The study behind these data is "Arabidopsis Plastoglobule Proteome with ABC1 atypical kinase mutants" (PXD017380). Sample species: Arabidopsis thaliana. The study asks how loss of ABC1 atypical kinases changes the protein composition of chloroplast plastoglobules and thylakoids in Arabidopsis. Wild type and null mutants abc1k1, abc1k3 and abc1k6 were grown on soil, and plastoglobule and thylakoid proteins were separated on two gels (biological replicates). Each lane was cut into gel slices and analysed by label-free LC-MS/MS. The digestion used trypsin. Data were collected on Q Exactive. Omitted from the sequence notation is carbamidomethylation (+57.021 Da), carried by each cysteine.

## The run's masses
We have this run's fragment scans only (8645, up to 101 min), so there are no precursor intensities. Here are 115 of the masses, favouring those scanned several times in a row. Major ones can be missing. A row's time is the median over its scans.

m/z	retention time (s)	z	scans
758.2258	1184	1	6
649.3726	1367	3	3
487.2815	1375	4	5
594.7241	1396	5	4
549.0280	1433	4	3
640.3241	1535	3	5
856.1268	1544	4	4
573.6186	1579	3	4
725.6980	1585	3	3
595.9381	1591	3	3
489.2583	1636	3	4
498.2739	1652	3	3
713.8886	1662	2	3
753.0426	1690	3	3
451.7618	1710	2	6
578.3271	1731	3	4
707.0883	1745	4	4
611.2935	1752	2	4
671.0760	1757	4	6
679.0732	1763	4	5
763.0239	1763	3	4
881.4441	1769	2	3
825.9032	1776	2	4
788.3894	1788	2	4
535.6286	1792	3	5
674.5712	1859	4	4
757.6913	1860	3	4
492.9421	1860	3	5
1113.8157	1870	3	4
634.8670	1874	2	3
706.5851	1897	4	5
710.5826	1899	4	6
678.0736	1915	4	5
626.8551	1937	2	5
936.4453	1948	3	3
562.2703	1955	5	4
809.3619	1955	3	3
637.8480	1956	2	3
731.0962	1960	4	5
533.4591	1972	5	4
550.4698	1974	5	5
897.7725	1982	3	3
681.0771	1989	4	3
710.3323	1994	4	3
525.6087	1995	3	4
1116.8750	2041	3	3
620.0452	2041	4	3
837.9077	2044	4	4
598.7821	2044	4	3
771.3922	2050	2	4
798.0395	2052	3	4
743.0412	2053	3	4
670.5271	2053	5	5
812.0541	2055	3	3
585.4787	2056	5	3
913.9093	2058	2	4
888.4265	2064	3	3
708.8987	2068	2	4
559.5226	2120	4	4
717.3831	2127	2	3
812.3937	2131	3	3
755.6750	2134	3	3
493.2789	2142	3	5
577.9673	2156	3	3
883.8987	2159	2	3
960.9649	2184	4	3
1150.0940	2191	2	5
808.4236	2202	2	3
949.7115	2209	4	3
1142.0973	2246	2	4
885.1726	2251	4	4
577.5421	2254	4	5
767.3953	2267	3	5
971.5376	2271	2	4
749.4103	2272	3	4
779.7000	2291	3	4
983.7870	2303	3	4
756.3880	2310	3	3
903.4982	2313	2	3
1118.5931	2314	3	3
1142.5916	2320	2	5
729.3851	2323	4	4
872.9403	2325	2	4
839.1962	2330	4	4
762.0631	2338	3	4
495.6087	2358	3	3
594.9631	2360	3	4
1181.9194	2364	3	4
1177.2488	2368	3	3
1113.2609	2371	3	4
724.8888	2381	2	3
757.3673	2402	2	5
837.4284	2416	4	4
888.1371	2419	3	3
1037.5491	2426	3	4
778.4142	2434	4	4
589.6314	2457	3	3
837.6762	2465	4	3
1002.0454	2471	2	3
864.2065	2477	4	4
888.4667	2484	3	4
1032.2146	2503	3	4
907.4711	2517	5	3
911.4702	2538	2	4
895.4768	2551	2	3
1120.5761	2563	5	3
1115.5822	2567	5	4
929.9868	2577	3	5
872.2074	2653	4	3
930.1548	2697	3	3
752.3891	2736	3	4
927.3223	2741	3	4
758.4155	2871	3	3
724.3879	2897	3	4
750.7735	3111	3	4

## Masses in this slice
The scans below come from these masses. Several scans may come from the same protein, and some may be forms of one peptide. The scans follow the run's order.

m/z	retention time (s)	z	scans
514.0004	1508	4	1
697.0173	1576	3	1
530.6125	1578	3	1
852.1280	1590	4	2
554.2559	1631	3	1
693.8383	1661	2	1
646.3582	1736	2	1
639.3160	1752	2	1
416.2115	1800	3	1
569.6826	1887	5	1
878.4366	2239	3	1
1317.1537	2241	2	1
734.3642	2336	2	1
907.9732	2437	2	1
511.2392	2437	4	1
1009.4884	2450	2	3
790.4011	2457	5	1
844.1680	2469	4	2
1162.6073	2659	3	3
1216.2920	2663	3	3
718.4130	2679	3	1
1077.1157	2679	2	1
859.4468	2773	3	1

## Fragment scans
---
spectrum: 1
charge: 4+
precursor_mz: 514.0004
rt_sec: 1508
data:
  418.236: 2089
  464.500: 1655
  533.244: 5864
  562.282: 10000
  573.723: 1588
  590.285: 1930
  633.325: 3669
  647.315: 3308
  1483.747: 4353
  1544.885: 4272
Putative peptide: LEFEAHHNSINQAGSDGVK
ID confidence: fairly high
Runners-up: none
Source protein: TSK-associating protein 1 (TSA1, F4ICX9)
Annotation:
y4 418.236
b9++ 533.244
y6 562.282
b5 590.285
y7 633.325

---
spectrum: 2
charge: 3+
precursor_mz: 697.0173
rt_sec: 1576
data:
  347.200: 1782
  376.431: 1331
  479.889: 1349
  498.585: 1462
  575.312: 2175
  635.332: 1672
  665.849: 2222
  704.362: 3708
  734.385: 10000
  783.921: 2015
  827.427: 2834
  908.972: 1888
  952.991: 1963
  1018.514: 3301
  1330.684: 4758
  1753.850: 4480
Putative peptide: ANSYSVHGAALGEKEVEATR
ID confidence: fairly high
Runners-up: none
Source protein: Transketolase-1, chloroplastic (TKL-1, Q8RWV0) (or a close relative)
Annotation:
y3 347.200
y5 575.312
y13++ 665.849
y6 704.362
y14++ 734.385
y15++ 783.921
y16++ 827.427
y17++ 908.972
y9 1018.514
y13 1330.684

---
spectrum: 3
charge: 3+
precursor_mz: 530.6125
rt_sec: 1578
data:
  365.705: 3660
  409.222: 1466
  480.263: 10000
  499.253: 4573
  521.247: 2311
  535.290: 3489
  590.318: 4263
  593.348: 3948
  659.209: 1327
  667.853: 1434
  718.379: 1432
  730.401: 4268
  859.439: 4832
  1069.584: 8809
Putative peptide: GPTHQPIEHIASFR
ID confidence: high
Runners-up: none
Source protein: Transketolase-1, chloroplastic (TKL-1, Q8RWV0)
Annotation:
y6++ 365.705
y3 409.222
y4 480.263
b9++ 499.253
b5 521.247
y9++ 535.290
y10-H2O++ 590.318
y5 593.348
y11++ 667.853
y12++ 718.379
y6 730.401
y7 859.439
y9 1069.584

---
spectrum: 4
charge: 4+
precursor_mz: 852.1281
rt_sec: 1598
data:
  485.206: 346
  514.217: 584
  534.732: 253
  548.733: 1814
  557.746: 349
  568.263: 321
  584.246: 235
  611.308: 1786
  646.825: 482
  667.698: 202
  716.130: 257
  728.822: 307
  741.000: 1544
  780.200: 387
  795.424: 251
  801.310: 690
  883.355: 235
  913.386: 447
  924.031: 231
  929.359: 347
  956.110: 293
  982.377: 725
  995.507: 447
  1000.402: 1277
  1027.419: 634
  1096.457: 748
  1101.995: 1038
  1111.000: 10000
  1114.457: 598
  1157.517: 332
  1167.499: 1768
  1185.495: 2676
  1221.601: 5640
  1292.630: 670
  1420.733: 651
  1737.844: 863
Putative peptide: IGEHMSGGSGGGSAPGGGSEGGSDQAPEAEYEEVKK
ID confidence: fairly high
Runners-up: none
Source protein: Heat shock 70 kDa protein 10, mitochondrial (HSP70-10, Q9LDZ0)
Annotation:
b12++ 514.217
b13-H2O++ 548.733
b5 568.263
b14-H2O++ 584.246
y10++ 611.308
y11++ 646.825
y22+++ 741.000
y6 795.424
b22-H2O++ 883.355
b10 913.386
y8 995.507
b12 1027.419
b13-H2O 1096.457
y22-H2O++ 1101.995
y22++ 1111.000
b13 1114.457
b14-H2O 1167.499
b14 1185.495
y10 1221.601
y11 1292.630

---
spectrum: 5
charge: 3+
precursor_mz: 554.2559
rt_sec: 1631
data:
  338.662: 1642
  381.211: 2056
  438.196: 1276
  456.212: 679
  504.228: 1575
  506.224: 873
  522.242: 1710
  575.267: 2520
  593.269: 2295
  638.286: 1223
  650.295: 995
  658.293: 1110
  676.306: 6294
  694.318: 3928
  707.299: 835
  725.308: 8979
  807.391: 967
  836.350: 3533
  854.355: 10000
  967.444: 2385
Putative peptide: HTPEGATLESDW[Dioxidation]SAK
ID confidence: low
Runners-up: none
Source protein: Transketolase-1, chloroplastic (TKL-1, Q8RWV0), if the peptide is right
Annotation:
b7-H2O++ 338.662
int PEGAT 456.212
b5-H2O 504.228
y4-NH3 506.224
b6-H2O 575.267
b6 593.269
y5 638.286
b7-H2O 676.306
b7 694.318
y6-H2O 707.299
y6 725.308
b8 807.391
y7-H2O 836.350
y7 854.355
y8 967.444

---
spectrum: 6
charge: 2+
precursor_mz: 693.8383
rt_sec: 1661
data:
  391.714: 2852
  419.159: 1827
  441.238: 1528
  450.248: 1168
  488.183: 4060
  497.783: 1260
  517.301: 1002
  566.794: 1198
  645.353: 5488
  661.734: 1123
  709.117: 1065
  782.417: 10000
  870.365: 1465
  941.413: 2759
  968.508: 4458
Putative peptide: AN[Ammonia-loss]SYSVHGAALGEK
ID confidence: very low
Runners-up: none
Source protein: Transketolase-1, chloroplastic (TKL-1, Q8RWV0) (or a close relative), if the peptide is right
Annotation:
y8++ 391.714
b4 419.159
y9++ 441.238
b5-H2O 488.183
y5 517.301
y7 645.353
y8 782.417
b9 870.365
b10 941.413
y10 968.508

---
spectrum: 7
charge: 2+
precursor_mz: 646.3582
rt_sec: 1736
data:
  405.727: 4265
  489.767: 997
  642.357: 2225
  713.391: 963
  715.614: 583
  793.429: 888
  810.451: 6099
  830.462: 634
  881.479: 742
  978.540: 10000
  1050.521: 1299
Putative peptide: EAIPAPAPIEQR
ID confidence: fairly high
Runners-up: none
Source protein: L-galactono-1,4-lactone dehydrogenase, mitochondrial (GLDH, Q9SU56)
Annotation:
y7++ 405.727
y9++ 489.767
y5 642.357
y6 713.391
y7-NH3 793.429
y7 810.451
y8 881.479
y9 978.540

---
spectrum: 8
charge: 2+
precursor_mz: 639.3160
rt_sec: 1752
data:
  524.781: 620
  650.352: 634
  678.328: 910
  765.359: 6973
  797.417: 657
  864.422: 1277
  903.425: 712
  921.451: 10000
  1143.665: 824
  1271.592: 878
Putative peptide: ADGLGVSSCIE[Methyl]R
ID confidence: very low
Runners-up: ADGLGVSSCIER[Methyl] [very low]
Source protein: 3-oxoacyl-[acyl-carrier-protein] synthase I, chloroplastic (KAS1, P52410), if the peptide is right
Annotation, assuming the first:
y5 678.328
y6 765.359
y7 864.422
y8-H2O 903.425
y8 921.451

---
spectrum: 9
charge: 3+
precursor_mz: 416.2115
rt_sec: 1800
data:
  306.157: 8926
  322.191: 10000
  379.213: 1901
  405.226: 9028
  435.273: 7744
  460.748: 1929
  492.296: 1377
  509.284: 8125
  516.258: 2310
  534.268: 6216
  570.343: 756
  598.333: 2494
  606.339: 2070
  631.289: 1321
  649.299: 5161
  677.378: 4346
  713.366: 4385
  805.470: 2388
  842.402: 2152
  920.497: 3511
Putative peptide: AHILYDEVMR
ID confidence: fairly high
Runners-up: none
Source protein: Transketolase-1, chloroplastic (TKL-1, Q8RWV0)
Annotation:
y2 306.157
b3 322.191
y3 405.226
b4 435.273
y4-H2O 516.258
y4 534.268
a5 570.343
b5 598.333
y5-H2O 631.289
y5 649.299
b6 713.366
b7 842.402

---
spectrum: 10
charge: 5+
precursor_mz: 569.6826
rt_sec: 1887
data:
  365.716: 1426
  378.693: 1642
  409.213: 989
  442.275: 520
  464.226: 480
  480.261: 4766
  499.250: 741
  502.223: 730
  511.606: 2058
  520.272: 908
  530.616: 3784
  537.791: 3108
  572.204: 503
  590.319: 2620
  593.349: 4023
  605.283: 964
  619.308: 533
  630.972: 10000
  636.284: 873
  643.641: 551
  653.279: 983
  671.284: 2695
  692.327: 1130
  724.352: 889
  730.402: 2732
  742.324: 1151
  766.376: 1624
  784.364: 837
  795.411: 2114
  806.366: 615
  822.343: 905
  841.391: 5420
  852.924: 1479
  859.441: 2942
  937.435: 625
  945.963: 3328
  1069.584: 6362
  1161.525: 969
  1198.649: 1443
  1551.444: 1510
Compared with scan 3, the neutral mass is about 1254.56 Da heavier. Shared peaks include that scan's y3, y4, y5, y6, y7 and y9.
Putative peptide: VMTHDSIGLGEDGPTHQPIEHIASFR
ID confidence: high
Runners-up: none
Source protein: Transketolase-1, chloroplastic (TKL-1, Q8RWV0)
Annotation:
y3 409.213
int PTHQ 464.226
y4 480.261
y13+++ 511.606
y14+++ 530.616
y10-H2O++ 590.319
y5 593.349
y17+++ 630.972
b6-H2O 653.279
b6 671.284
y6 730.402
b7 784.364
y14++ 795.411
b8 841.391
y15++ 852.924
y7 859.441
y17-NH3++ 937.435
y17++ 945.963
y9 1069.584

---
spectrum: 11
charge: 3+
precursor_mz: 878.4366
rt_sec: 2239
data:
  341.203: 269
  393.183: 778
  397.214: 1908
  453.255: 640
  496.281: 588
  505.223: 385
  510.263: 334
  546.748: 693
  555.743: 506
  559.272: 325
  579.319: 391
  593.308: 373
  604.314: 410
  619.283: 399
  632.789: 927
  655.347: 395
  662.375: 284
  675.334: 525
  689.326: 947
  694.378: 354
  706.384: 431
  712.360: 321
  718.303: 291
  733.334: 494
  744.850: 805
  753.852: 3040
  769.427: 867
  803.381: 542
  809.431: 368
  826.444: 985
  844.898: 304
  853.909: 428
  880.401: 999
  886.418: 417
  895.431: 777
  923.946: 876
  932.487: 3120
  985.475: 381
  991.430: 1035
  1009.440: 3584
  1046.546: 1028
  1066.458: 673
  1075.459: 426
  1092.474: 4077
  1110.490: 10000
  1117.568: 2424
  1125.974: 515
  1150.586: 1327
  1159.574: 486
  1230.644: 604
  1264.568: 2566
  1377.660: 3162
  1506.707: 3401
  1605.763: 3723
Putative peptide: TPGHPENFETPGIEVTTGPLGQGIAN
ID confidence: high
Runners-up: none
Source protein: Transketolase-1, chloroplastic (TKL-1, Q8RWV0)
Annotation:
b4 393.183
int PGIEV 496.281
b9++ 505.223
b10-H2O++ 546.748
b10++ 555.743
b6 619.283
b12++ 632.789
y7-NH3 655.347
b13++ 689.326
int PENFET 718.303
b7 733.334
b14-H2O++ 744.850
b14++ 753.852
y8 769.427
b15++ 803.381
y9-NH3 809.431
y9 826.444
b16-H2O++ 844.898
b16++ 853.909
b8 880.401
b17-H2O++ 895.431
b18-H2O++ 923.946
b9-H2O 991.430
b9 1009.440
b10-H2O 1092.474
b10 1110.490
b12 1264.568
b13 1377.660
b14 1506.707
b15 1605.763

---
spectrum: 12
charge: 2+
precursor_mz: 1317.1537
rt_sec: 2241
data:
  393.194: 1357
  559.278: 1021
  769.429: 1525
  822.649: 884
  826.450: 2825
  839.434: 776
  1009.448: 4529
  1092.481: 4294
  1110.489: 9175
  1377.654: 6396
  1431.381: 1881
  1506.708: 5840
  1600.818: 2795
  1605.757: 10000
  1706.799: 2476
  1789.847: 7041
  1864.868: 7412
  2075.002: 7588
The same neutral mass as scan 11, in a different charge state and at about the same time. Recurring here: scan 11's b9, b10, b13, b14, b15, y8 and y9.
Putative peptide: TPGHPENFETPGIEVTTGPLGQGIAN
ID confidence: fairly high
Runners-up: none
Source protein: Transketolase-1, chloroplastic (TKL-1, Q8RWV0)
Annotation:
b4 393.194
y6 559.278
y8 769.429
y9 826.450
b9 1009.448
b10-H2O 1092.481
b10 1110.489
b13 1377.654
b14 1506.708
b15 1605.757
b16 1706.799
b17-H2O 1789.847
b18 1864.868
b20 2075.002

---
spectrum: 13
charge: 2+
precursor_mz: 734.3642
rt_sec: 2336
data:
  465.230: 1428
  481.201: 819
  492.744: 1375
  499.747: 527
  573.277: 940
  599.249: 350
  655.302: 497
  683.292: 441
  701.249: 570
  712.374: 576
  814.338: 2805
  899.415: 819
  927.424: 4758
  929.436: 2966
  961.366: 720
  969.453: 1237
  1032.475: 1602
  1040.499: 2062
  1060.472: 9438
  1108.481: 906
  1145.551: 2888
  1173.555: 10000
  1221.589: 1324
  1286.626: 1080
Putative peptide: FVLSAGHGCMLLY
ID confidence: high
Runners-up: none
Source protein: Transketolase-1, chloroplastic (TKL-1, Q8RWV0)
Annotation:
b7 712.374
b9 929.436
a10 1032.475
b10 1060.472
y10 1108.481
b11 1173.555
y11 1221.589
b12 1286.626

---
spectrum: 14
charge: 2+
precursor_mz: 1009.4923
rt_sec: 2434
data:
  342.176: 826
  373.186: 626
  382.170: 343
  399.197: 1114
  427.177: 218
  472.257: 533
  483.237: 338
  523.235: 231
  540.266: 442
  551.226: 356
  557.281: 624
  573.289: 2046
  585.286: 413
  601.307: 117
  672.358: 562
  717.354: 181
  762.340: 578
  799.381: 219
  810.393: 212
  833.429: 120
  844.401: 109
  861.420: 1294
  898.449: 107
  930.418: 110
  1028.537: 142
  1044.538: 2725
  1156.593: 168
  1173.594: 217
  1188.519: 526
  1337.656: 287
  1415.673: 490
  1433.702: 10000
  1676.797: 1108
Putative peptide: NNLGWPYEPFQVPDDVK
ID confidence: fairly high
Runners-up: none
Source protein: Transketolase-1, chloroplastic (TKL-1, Q8RWV0)
Annotation:
b3 342.176
int PFQ 373.186
b4-NH3 382.170
b4 399.197
int PFQV 472.257
a5 557.281
y5 573.289
b5 585.286
y6 672.358
y12++ 717.354
y13++ 810.393
y9 1044.538
y10 1173.594
y12-H2O 1415.673
y12 1433.702
y14 1676.797

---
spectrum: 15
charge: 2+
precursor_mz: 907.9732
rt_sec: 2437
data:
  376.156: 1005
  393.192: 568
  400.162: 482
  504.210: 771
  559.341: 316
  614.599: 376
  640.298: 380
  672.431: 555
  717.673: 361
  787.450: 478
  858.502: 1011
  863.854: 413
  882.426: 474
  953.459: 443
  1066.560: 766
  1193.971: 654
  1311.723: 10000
Putative peptide: NFNQPENLADLEALVK
ID confidence: fairly high
Runners-up: none
Source protein: L-galactono-1,4-lactone dehydrogenase, mitochondrial (GLDH, Q9SU56)
Annotation:
b3 376.156
b4 504.210
y5 559.341
y6 672.431
y7 787.450
y8 858.502
y12 1311.723

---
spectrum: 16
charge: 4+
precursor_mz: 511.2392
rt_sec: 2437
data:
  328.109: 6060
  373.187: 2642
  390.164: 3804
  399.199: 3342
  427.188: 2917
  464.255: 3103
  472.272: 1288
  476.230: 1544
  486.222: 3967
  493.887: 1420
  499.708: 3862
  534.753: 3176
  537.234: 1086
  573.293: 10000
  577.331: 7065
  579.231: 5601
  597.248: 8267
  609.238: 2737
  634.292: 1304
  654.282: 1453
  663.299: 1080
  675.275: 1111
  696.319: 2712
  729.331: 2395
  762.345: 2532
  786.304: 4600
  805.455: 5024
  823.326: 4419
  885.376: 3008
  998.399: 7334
Putative peptide: NNLGWPYEPFQVPDDVK with an aluminium ion in place of three protons (+23.958 Da) (unlocalised)
ID confidence: low
Runners-up: none
Source protein: Transketolase-1, chloroplastic (TKL-1, Q8RWV0), if the peptide is right
Annotation:
int PFQ 373.187
int PYE 390.164
b4 399.199
y8++ 486.222
y9++ 534.753
int YEPF 537.234
y5-H2O 579.231
y5 597.248
int PYEPF 634.292
y6 696.319
y12++ 729.331
int PYEPFQ 762.345

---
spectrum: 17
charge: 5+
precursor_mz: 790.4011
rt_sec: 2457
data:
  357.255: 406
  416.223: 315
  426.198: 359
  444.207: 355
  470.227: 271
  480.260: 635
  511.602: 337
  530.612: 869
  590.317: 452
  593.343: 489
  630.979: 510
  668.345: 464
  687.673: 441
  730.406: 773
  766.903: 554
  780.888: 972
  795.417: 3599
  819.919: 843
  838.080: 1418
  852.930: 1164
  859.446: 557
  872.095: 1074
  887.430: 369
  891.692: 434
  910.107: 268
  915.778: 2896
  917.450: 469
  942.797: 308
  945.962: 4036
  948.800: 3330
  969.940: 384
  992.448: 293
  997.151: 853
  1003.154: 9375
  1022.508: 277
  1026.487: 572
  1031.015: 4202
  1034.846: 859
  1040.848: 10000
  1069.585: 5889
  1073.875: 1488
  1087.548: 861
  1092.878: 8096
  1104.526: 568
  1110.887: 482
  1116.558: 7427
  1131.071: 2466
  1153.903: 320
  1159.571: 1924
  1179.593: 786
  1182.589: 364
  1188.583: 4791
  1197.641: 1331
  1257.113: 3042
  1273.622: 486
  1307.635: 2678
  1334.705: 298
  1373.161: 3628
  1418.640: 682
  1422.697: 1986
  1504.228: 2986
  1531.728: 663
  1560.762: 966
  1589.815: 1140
Against scan 10, this peptide measures about 1103.59 Da heavier. The peaks in common include scan 10's y7, y9, y13+++, y14++, y14+++, y15++, y17++ and y17+++.
Putative peptide: ISALSEAGVIYVMTHDSIGLGEDGPTHQPIEHIASFR
ID confidence: high
Runners-up: none
Source protein: Transketolase-1, chloroplastic (TKL-1, Q8RWV0)
Annotation:
y4 480.260
y13+++ 511.602
y14+++ 530.612
y10-H2O++ 590.317
y5 593.343
y17+++ 630.979
y19+++ 687.673
y6 730.406
y13++ 766.903
y14++ 795.417
y15++ 852.930
y7 859.446
y24+++ 872.095
y25+++ 915.778
y16++ 917.450
y17++ 945.962
y26+++ 948.800
y27+++ 1003.154
y19-NH3++ 1022.508
y19++ 1031.015
y28+++ 1040.848
y9 1069.585
y29+++ 1073.875
y20++ 1087.548
y30+++ 1092.878
y31+++ 1116.558
y21++ 1131.071
y32+++ 1159.571
y22-H2O++ 1179.593
y22++ 1188.583
y10 1197.641
b25++ 1257.113
b26++ 1307.635
b13 1334.705
y25++ 1373.161
y26++ 1422.697
y27++ 1504.228
y28++ 1560.762
y14 1589.815

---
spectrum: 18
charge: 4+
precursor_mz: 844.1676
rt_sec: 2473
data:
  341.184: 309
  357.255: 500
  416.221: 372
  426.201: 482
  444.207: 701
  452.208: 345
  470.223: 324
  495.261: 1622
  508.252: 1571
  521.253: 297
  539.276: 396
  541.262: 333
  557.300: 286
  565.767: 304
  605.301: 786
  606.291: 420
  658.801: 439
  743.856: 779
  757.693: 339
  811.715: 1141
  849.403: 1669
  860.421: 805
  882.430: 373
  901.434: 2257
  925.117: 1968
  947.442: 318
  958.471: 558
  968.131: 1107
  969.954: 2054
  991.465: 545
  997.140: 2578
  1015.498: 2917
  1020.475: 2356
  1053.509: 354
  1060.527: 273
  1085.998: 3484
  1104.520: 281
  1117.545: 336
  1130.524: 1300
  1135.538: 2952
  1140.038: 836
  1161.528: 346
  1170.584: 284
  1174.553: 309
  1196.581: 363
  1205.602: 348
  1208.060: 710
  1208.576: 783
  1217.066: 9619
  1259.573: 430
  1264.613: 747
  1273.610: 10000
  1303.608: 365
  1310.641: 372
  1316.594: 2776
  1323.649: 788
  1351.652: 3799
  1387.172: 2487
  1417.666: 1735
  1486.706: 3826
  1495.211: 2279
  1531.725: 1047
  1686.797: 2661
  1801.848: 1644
Compared with scan 17, the neutral mass is about 574.33 Da lighter. Shifted by that mass, divided by the ion's charge: scan 17's y9 to 495.261 (y4 here), y14 to 1015.498 (y9 here), y14++ to 508.252 (y9++ here), y15++ to 565.767 (y10++ here), y17++ to 658.801 (y12++ here).
Putative peptide: ISALSEAGVIYVMTHDSIGLGEDGPTHQPIEH
ID confidence: high
Runners-up: none
Source protein: Transketolase-1, chloroplastic (TKL-1, Q8RWV0) (or a close relative)
Annotation:
y4 495.261
y9++ 508.252
y10++ 565.767
y5-H2O 605.301
y5-NH3 606.291
y12++ 658.801
y14++ 743.856
y22+++ 811.715
y23+++ 849.403
y24+++ 882.430
y17++ 901.434
y26+++ 925.117
y8 958.471
y27+++ 968.131
y18++ 969.954
y28+++ 997.140
y9 1015.498
y19++ 1020.475
y20++ 1085.998
y10 1130.524
y21++ 1135.538
y22-H2O++ 1208.060
b24++ 1208.576
y22++ 1217.066
y11 1259.573
y23-H2O++ 1264.613
y23++ 1273.610
y12 1316.594
y25++ 1351.652
y26++ 1387.172
y14 1486.706
y28++ 1495.211
y16 1686.797
y17 1801.848

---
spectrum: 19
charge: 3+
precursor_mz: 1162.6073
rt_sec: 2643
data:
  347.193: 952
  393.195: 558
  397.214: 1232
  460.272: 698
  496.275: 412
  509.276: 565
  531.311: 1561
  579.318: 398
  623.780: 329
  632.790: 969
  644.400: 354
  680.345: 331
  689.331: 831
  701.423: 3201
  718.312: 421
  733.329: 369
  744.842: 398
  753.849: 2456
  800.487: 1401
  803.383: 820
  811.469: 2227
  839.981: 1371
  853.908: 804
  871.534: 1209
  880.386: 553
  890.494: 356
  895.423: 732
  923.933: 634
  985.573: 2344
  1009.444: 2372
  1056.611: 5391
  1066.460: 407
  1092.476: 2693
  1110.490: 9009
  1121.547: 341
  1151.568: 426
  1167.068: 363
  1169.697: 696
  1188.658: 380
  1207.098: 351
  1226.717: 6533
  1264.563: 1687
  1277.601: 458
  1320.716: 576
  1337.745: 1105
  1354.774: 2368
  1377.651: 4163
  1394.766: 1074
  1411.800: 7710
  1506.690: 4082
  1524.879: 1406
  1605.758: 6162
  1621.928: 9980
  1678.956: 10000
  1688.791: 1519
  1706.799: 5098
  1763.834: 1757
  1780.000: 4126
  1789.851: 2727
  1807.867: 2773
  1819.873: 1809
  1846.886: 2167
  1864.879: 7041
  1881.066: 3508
Compared with scan 12, this peptide measures about 852.51 Da heavier. The peaks in common include that scan's b4, b9, b10, b13, b14, b15, b16 and b18. Moved by the same mass: that scan's y6 to 1411.800 (y15 here), y8 to 1621.928 (y17 here), y9 to 1678.956 (y18 here).
Putative peptide: TPGHPENFETPGIEVTTGPLGQGIANAVGLALAEK
ID confidence: high
Runners-up: none
Source protein: Transketolase-1, chloroplastic (TKL-1, Q8RWV0)
Annotation:
y3 347.193
b4 393.195
y4 460.272
int PGIEV 496.275
y5 531.311
b12-H2O++ 623.780
b12++ 632.790
y6 644.400
b13++ 689.331
y7 701.423
int PENFET 718.312
b7 733.329
b14-H2O++ 744.842
b14++ 753.849
y8 800.487
b15++ 803.383
y17++ 811.469
y18++ 839.981
b16++ 853.908
y9 871.534
b8 880.386
y19++ 890.494
b17-H2O++ 895.423
b18-H2O++ 923.933
y10 985.573
b9 1009.444
y11 1056.611
b10-H2O 1092.476
b10 1110.490
b22-H2O++ 1121.547
y12 1169.697
y25++ 1188.658
b24-NH3++ 1207.098
y13 1226.717
b12 1264.563
y14-NH3 1337.745
y14 1354.774
b13 1377.651
y15-NH3 1394.766
y15 1411.800
b14 1506.690
y16 1524.879
b15 1605.758
y17 1621.928
y18 1678.956
b16-H2O 1688.791
b16 1706.799
y19 1780.000
b17-H2O 1789.851
b17 1807.867
b18-H2O 1846.886
b18 1864.879
y20 1881.066

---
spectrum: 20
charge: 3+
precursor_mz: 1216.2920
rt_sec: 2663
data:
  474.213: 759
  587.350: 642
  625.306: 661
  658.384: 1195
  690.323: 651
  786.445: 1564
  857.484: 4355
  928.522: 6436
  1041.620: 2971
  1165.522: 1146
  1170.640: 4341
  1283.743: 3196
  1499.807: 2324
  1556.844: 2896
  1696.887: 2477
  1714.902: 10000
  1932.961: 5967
Putative peptide: GGYTISDDSSGNKPDVILIGTGSELEIAAQAAEVLR
ID confidence: fairly high
Runners-up: none
Source protein: Transketolase-1, chloroplastic (TKL-1, Q8RWV0)
Annotation:
y5 587.350
y6 658.384
y7 786.445
y8 857.484
y9 928.522
y10 1041.620
y11 1170.640
y12 1283.743
y14 1499.807
y15 1556.844
y17-H2O 1696.887
y17 1714.902
b19 1932.961

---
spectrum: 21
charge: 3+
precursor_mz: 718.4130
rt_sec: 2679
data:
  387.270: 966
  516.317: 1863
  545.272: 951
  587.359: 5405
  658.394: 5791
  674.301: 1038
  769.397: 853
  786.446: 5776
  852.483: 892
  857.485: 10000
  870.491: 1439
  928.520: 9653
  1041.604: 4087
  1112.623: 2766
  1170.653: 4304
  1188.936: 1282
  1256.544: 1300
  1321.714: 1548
Relative to scan 20, this peptide measures about 1493.64 Da lighter. The peaks in common include scan 20's y5, y6, y7, y8, y9, y10 and y11.
Putative peptide: VILIGTGSELEIAAQAAEVLR
ID confidence: high
Runners-up: none
Source protein: Transketolase-1, chloroplastic (TKL-1, Q8RWV0)
Annotation:
y3 387.270
y4 516.317
y5 587.359
y6 658.394
y7 786.446
b9-H2O 852.483
y8 857.485
b9 870.491
y9 928.520
y10 1041.604
b11 1112.623
y11 1170.653

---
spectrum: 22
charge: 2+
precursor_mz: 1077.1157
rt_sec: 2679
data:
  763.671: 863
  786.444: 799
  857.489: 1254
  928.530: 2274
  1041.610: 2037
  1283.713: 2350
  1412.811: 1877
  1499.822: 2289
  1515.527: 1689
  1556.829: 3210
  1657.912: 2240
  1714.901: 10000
Same neutral mass as scan 21, at another charge and at about the same time. The peaks in common include that scan's y7, y8, y9 and y10.
Putative peptide: VILIGTGSELEIAAQAAEVLR
ID confidence: fairly high
Runners-up: none
Source protein: Transketolase-1, chloroplastic (TKL-1, Q8RWV0)
Annotation:
y7 786.444
y8 857.489
y9 928.530
y10 1041.610
y12 1283.713
y14 1499.822
y15 1556.829
y17 1714.901

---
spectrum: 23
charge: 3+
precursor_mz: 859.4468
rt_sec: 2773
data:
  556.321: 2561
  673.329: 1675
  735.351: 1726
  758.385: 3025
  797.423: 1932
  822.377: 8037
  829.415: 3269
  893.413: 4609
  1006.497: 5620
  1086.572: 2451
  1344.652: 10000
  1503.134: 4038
Putative peptide: IESIDSLTNLEEIILASDGAM[Oxidation]VAR
ID confidence: fairly high
Runners-up: none
Source protein: Plastidial pyruvate kinase 1, chloroplastic (PKP1, Q9LIK0)
Annotation:
y6-CH4SO 556.321
y7 735.351
b7 758.385
y8 822.377
y9-CH4SO 829.415
y9 893.413
y10 1006.497
b10 1086.572
b12 1344.652

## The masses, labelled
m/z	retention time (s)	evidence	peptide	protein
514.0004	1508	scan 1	LEFEAHHNSINQAGSDGVK	TSA1
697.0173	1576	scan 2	ANSYSVHGAALGEKEVEATR	TKL-1 (or a close relative)
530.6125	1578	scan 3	GPTHQPIEHIASFR	TKL-1
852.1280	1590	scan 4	IGEHMSGGSGGGSAPGGGSEGGSDQAPEAEYEEVKK	HSP70-10
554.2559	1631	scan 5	HTPEGATLESDW[Dioxidation]SAK (only a guess)	TKL-1, if the peptide is right
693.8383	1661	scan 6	AN[Ammonia-loss]SYSVHGAALGEK (only a guess)	TKL-1 (or a close relative), if the peptide is right
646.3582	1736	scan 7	EAIPAPAPIEQR	GLDH
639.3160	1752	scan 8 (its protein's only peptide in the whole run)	ADGLGVSSCIE[Methyl]R (only a guess)	KAS1, if the peptide is right (rests on one peptide)
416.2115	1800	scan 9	AHILYDEVMR	TKL-1
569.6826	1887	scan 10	VMTHDSIGLGEDGPTHQPIEHIASFR	TKL-1
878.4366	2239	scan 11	TPGHPENFETPGIEVTTGPLGQGIAN	TKL-1
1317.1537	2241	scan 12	TPGHPENFETPGIEVTTGPLGQGIAN	TKL-1
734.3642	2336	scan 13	FVLSAGHGCMLLY	TKL-1
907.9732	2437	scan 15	NFNQPENLADLEALVK	GLDH
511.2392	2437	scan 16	NNLGWPYEPFQVPDDVK, carrying an aluminium ion in place of three protons (+23.958 Da) at an undetermined site (only a guess)	TKL-1, if the peptide is right
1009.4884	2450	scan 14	NNLGWPYEPFQVPDDVK	TKL-1
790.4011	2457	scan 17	ISALSEAGVIYVMTHDSIGLGEDGPTHQPIEHIASFR	TKL-1
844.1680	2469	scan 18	ISALSEAGVIYVMTHDSIGLGEDGPTHQPIEH	TKL-1 (or a close relative)
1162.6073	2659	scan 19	TPGHPENFETPGIEVTTGPLGQGIANAVGLALAEK	TKL-1
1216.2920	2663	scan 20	GGYTISDDSSGNKPDVILIGTGSELEIAAQAAEVLR	TKL-1
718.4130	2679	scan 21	VILIGTGSELEIAAQAAEVLR	TKL-1
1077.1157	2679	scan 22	VILIGTGSELEIAAQAAEVLR	TKL-1
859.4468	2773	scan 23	IESIDSLTNLEEIILASDGAM[Oxidation]VAR	PKP1

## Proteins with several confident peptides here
- Scans 2, 3, 9, 10, 11, 12, 13, 14, 17, 18, 19, 20, 21 and 22: 12 peptides of Transketolase-1, chloroplastic (TKL-1, Q8RWV0). These scans cover residues 114-123, 137-149, 175-209, 334-370, 525-561 and 615-650 of its 741 residues. 2 of the peptides could also come from a close relative. Scans 5, 6 and 16 may belong here too.
- Scans 7 and 15: 2 peptides of L-galactono-1,4-lactone dehydrogenase, mitochondrial (GLDH, Q9SU56). These scans cover residues 125-140 and 477-488 of its 610 residues.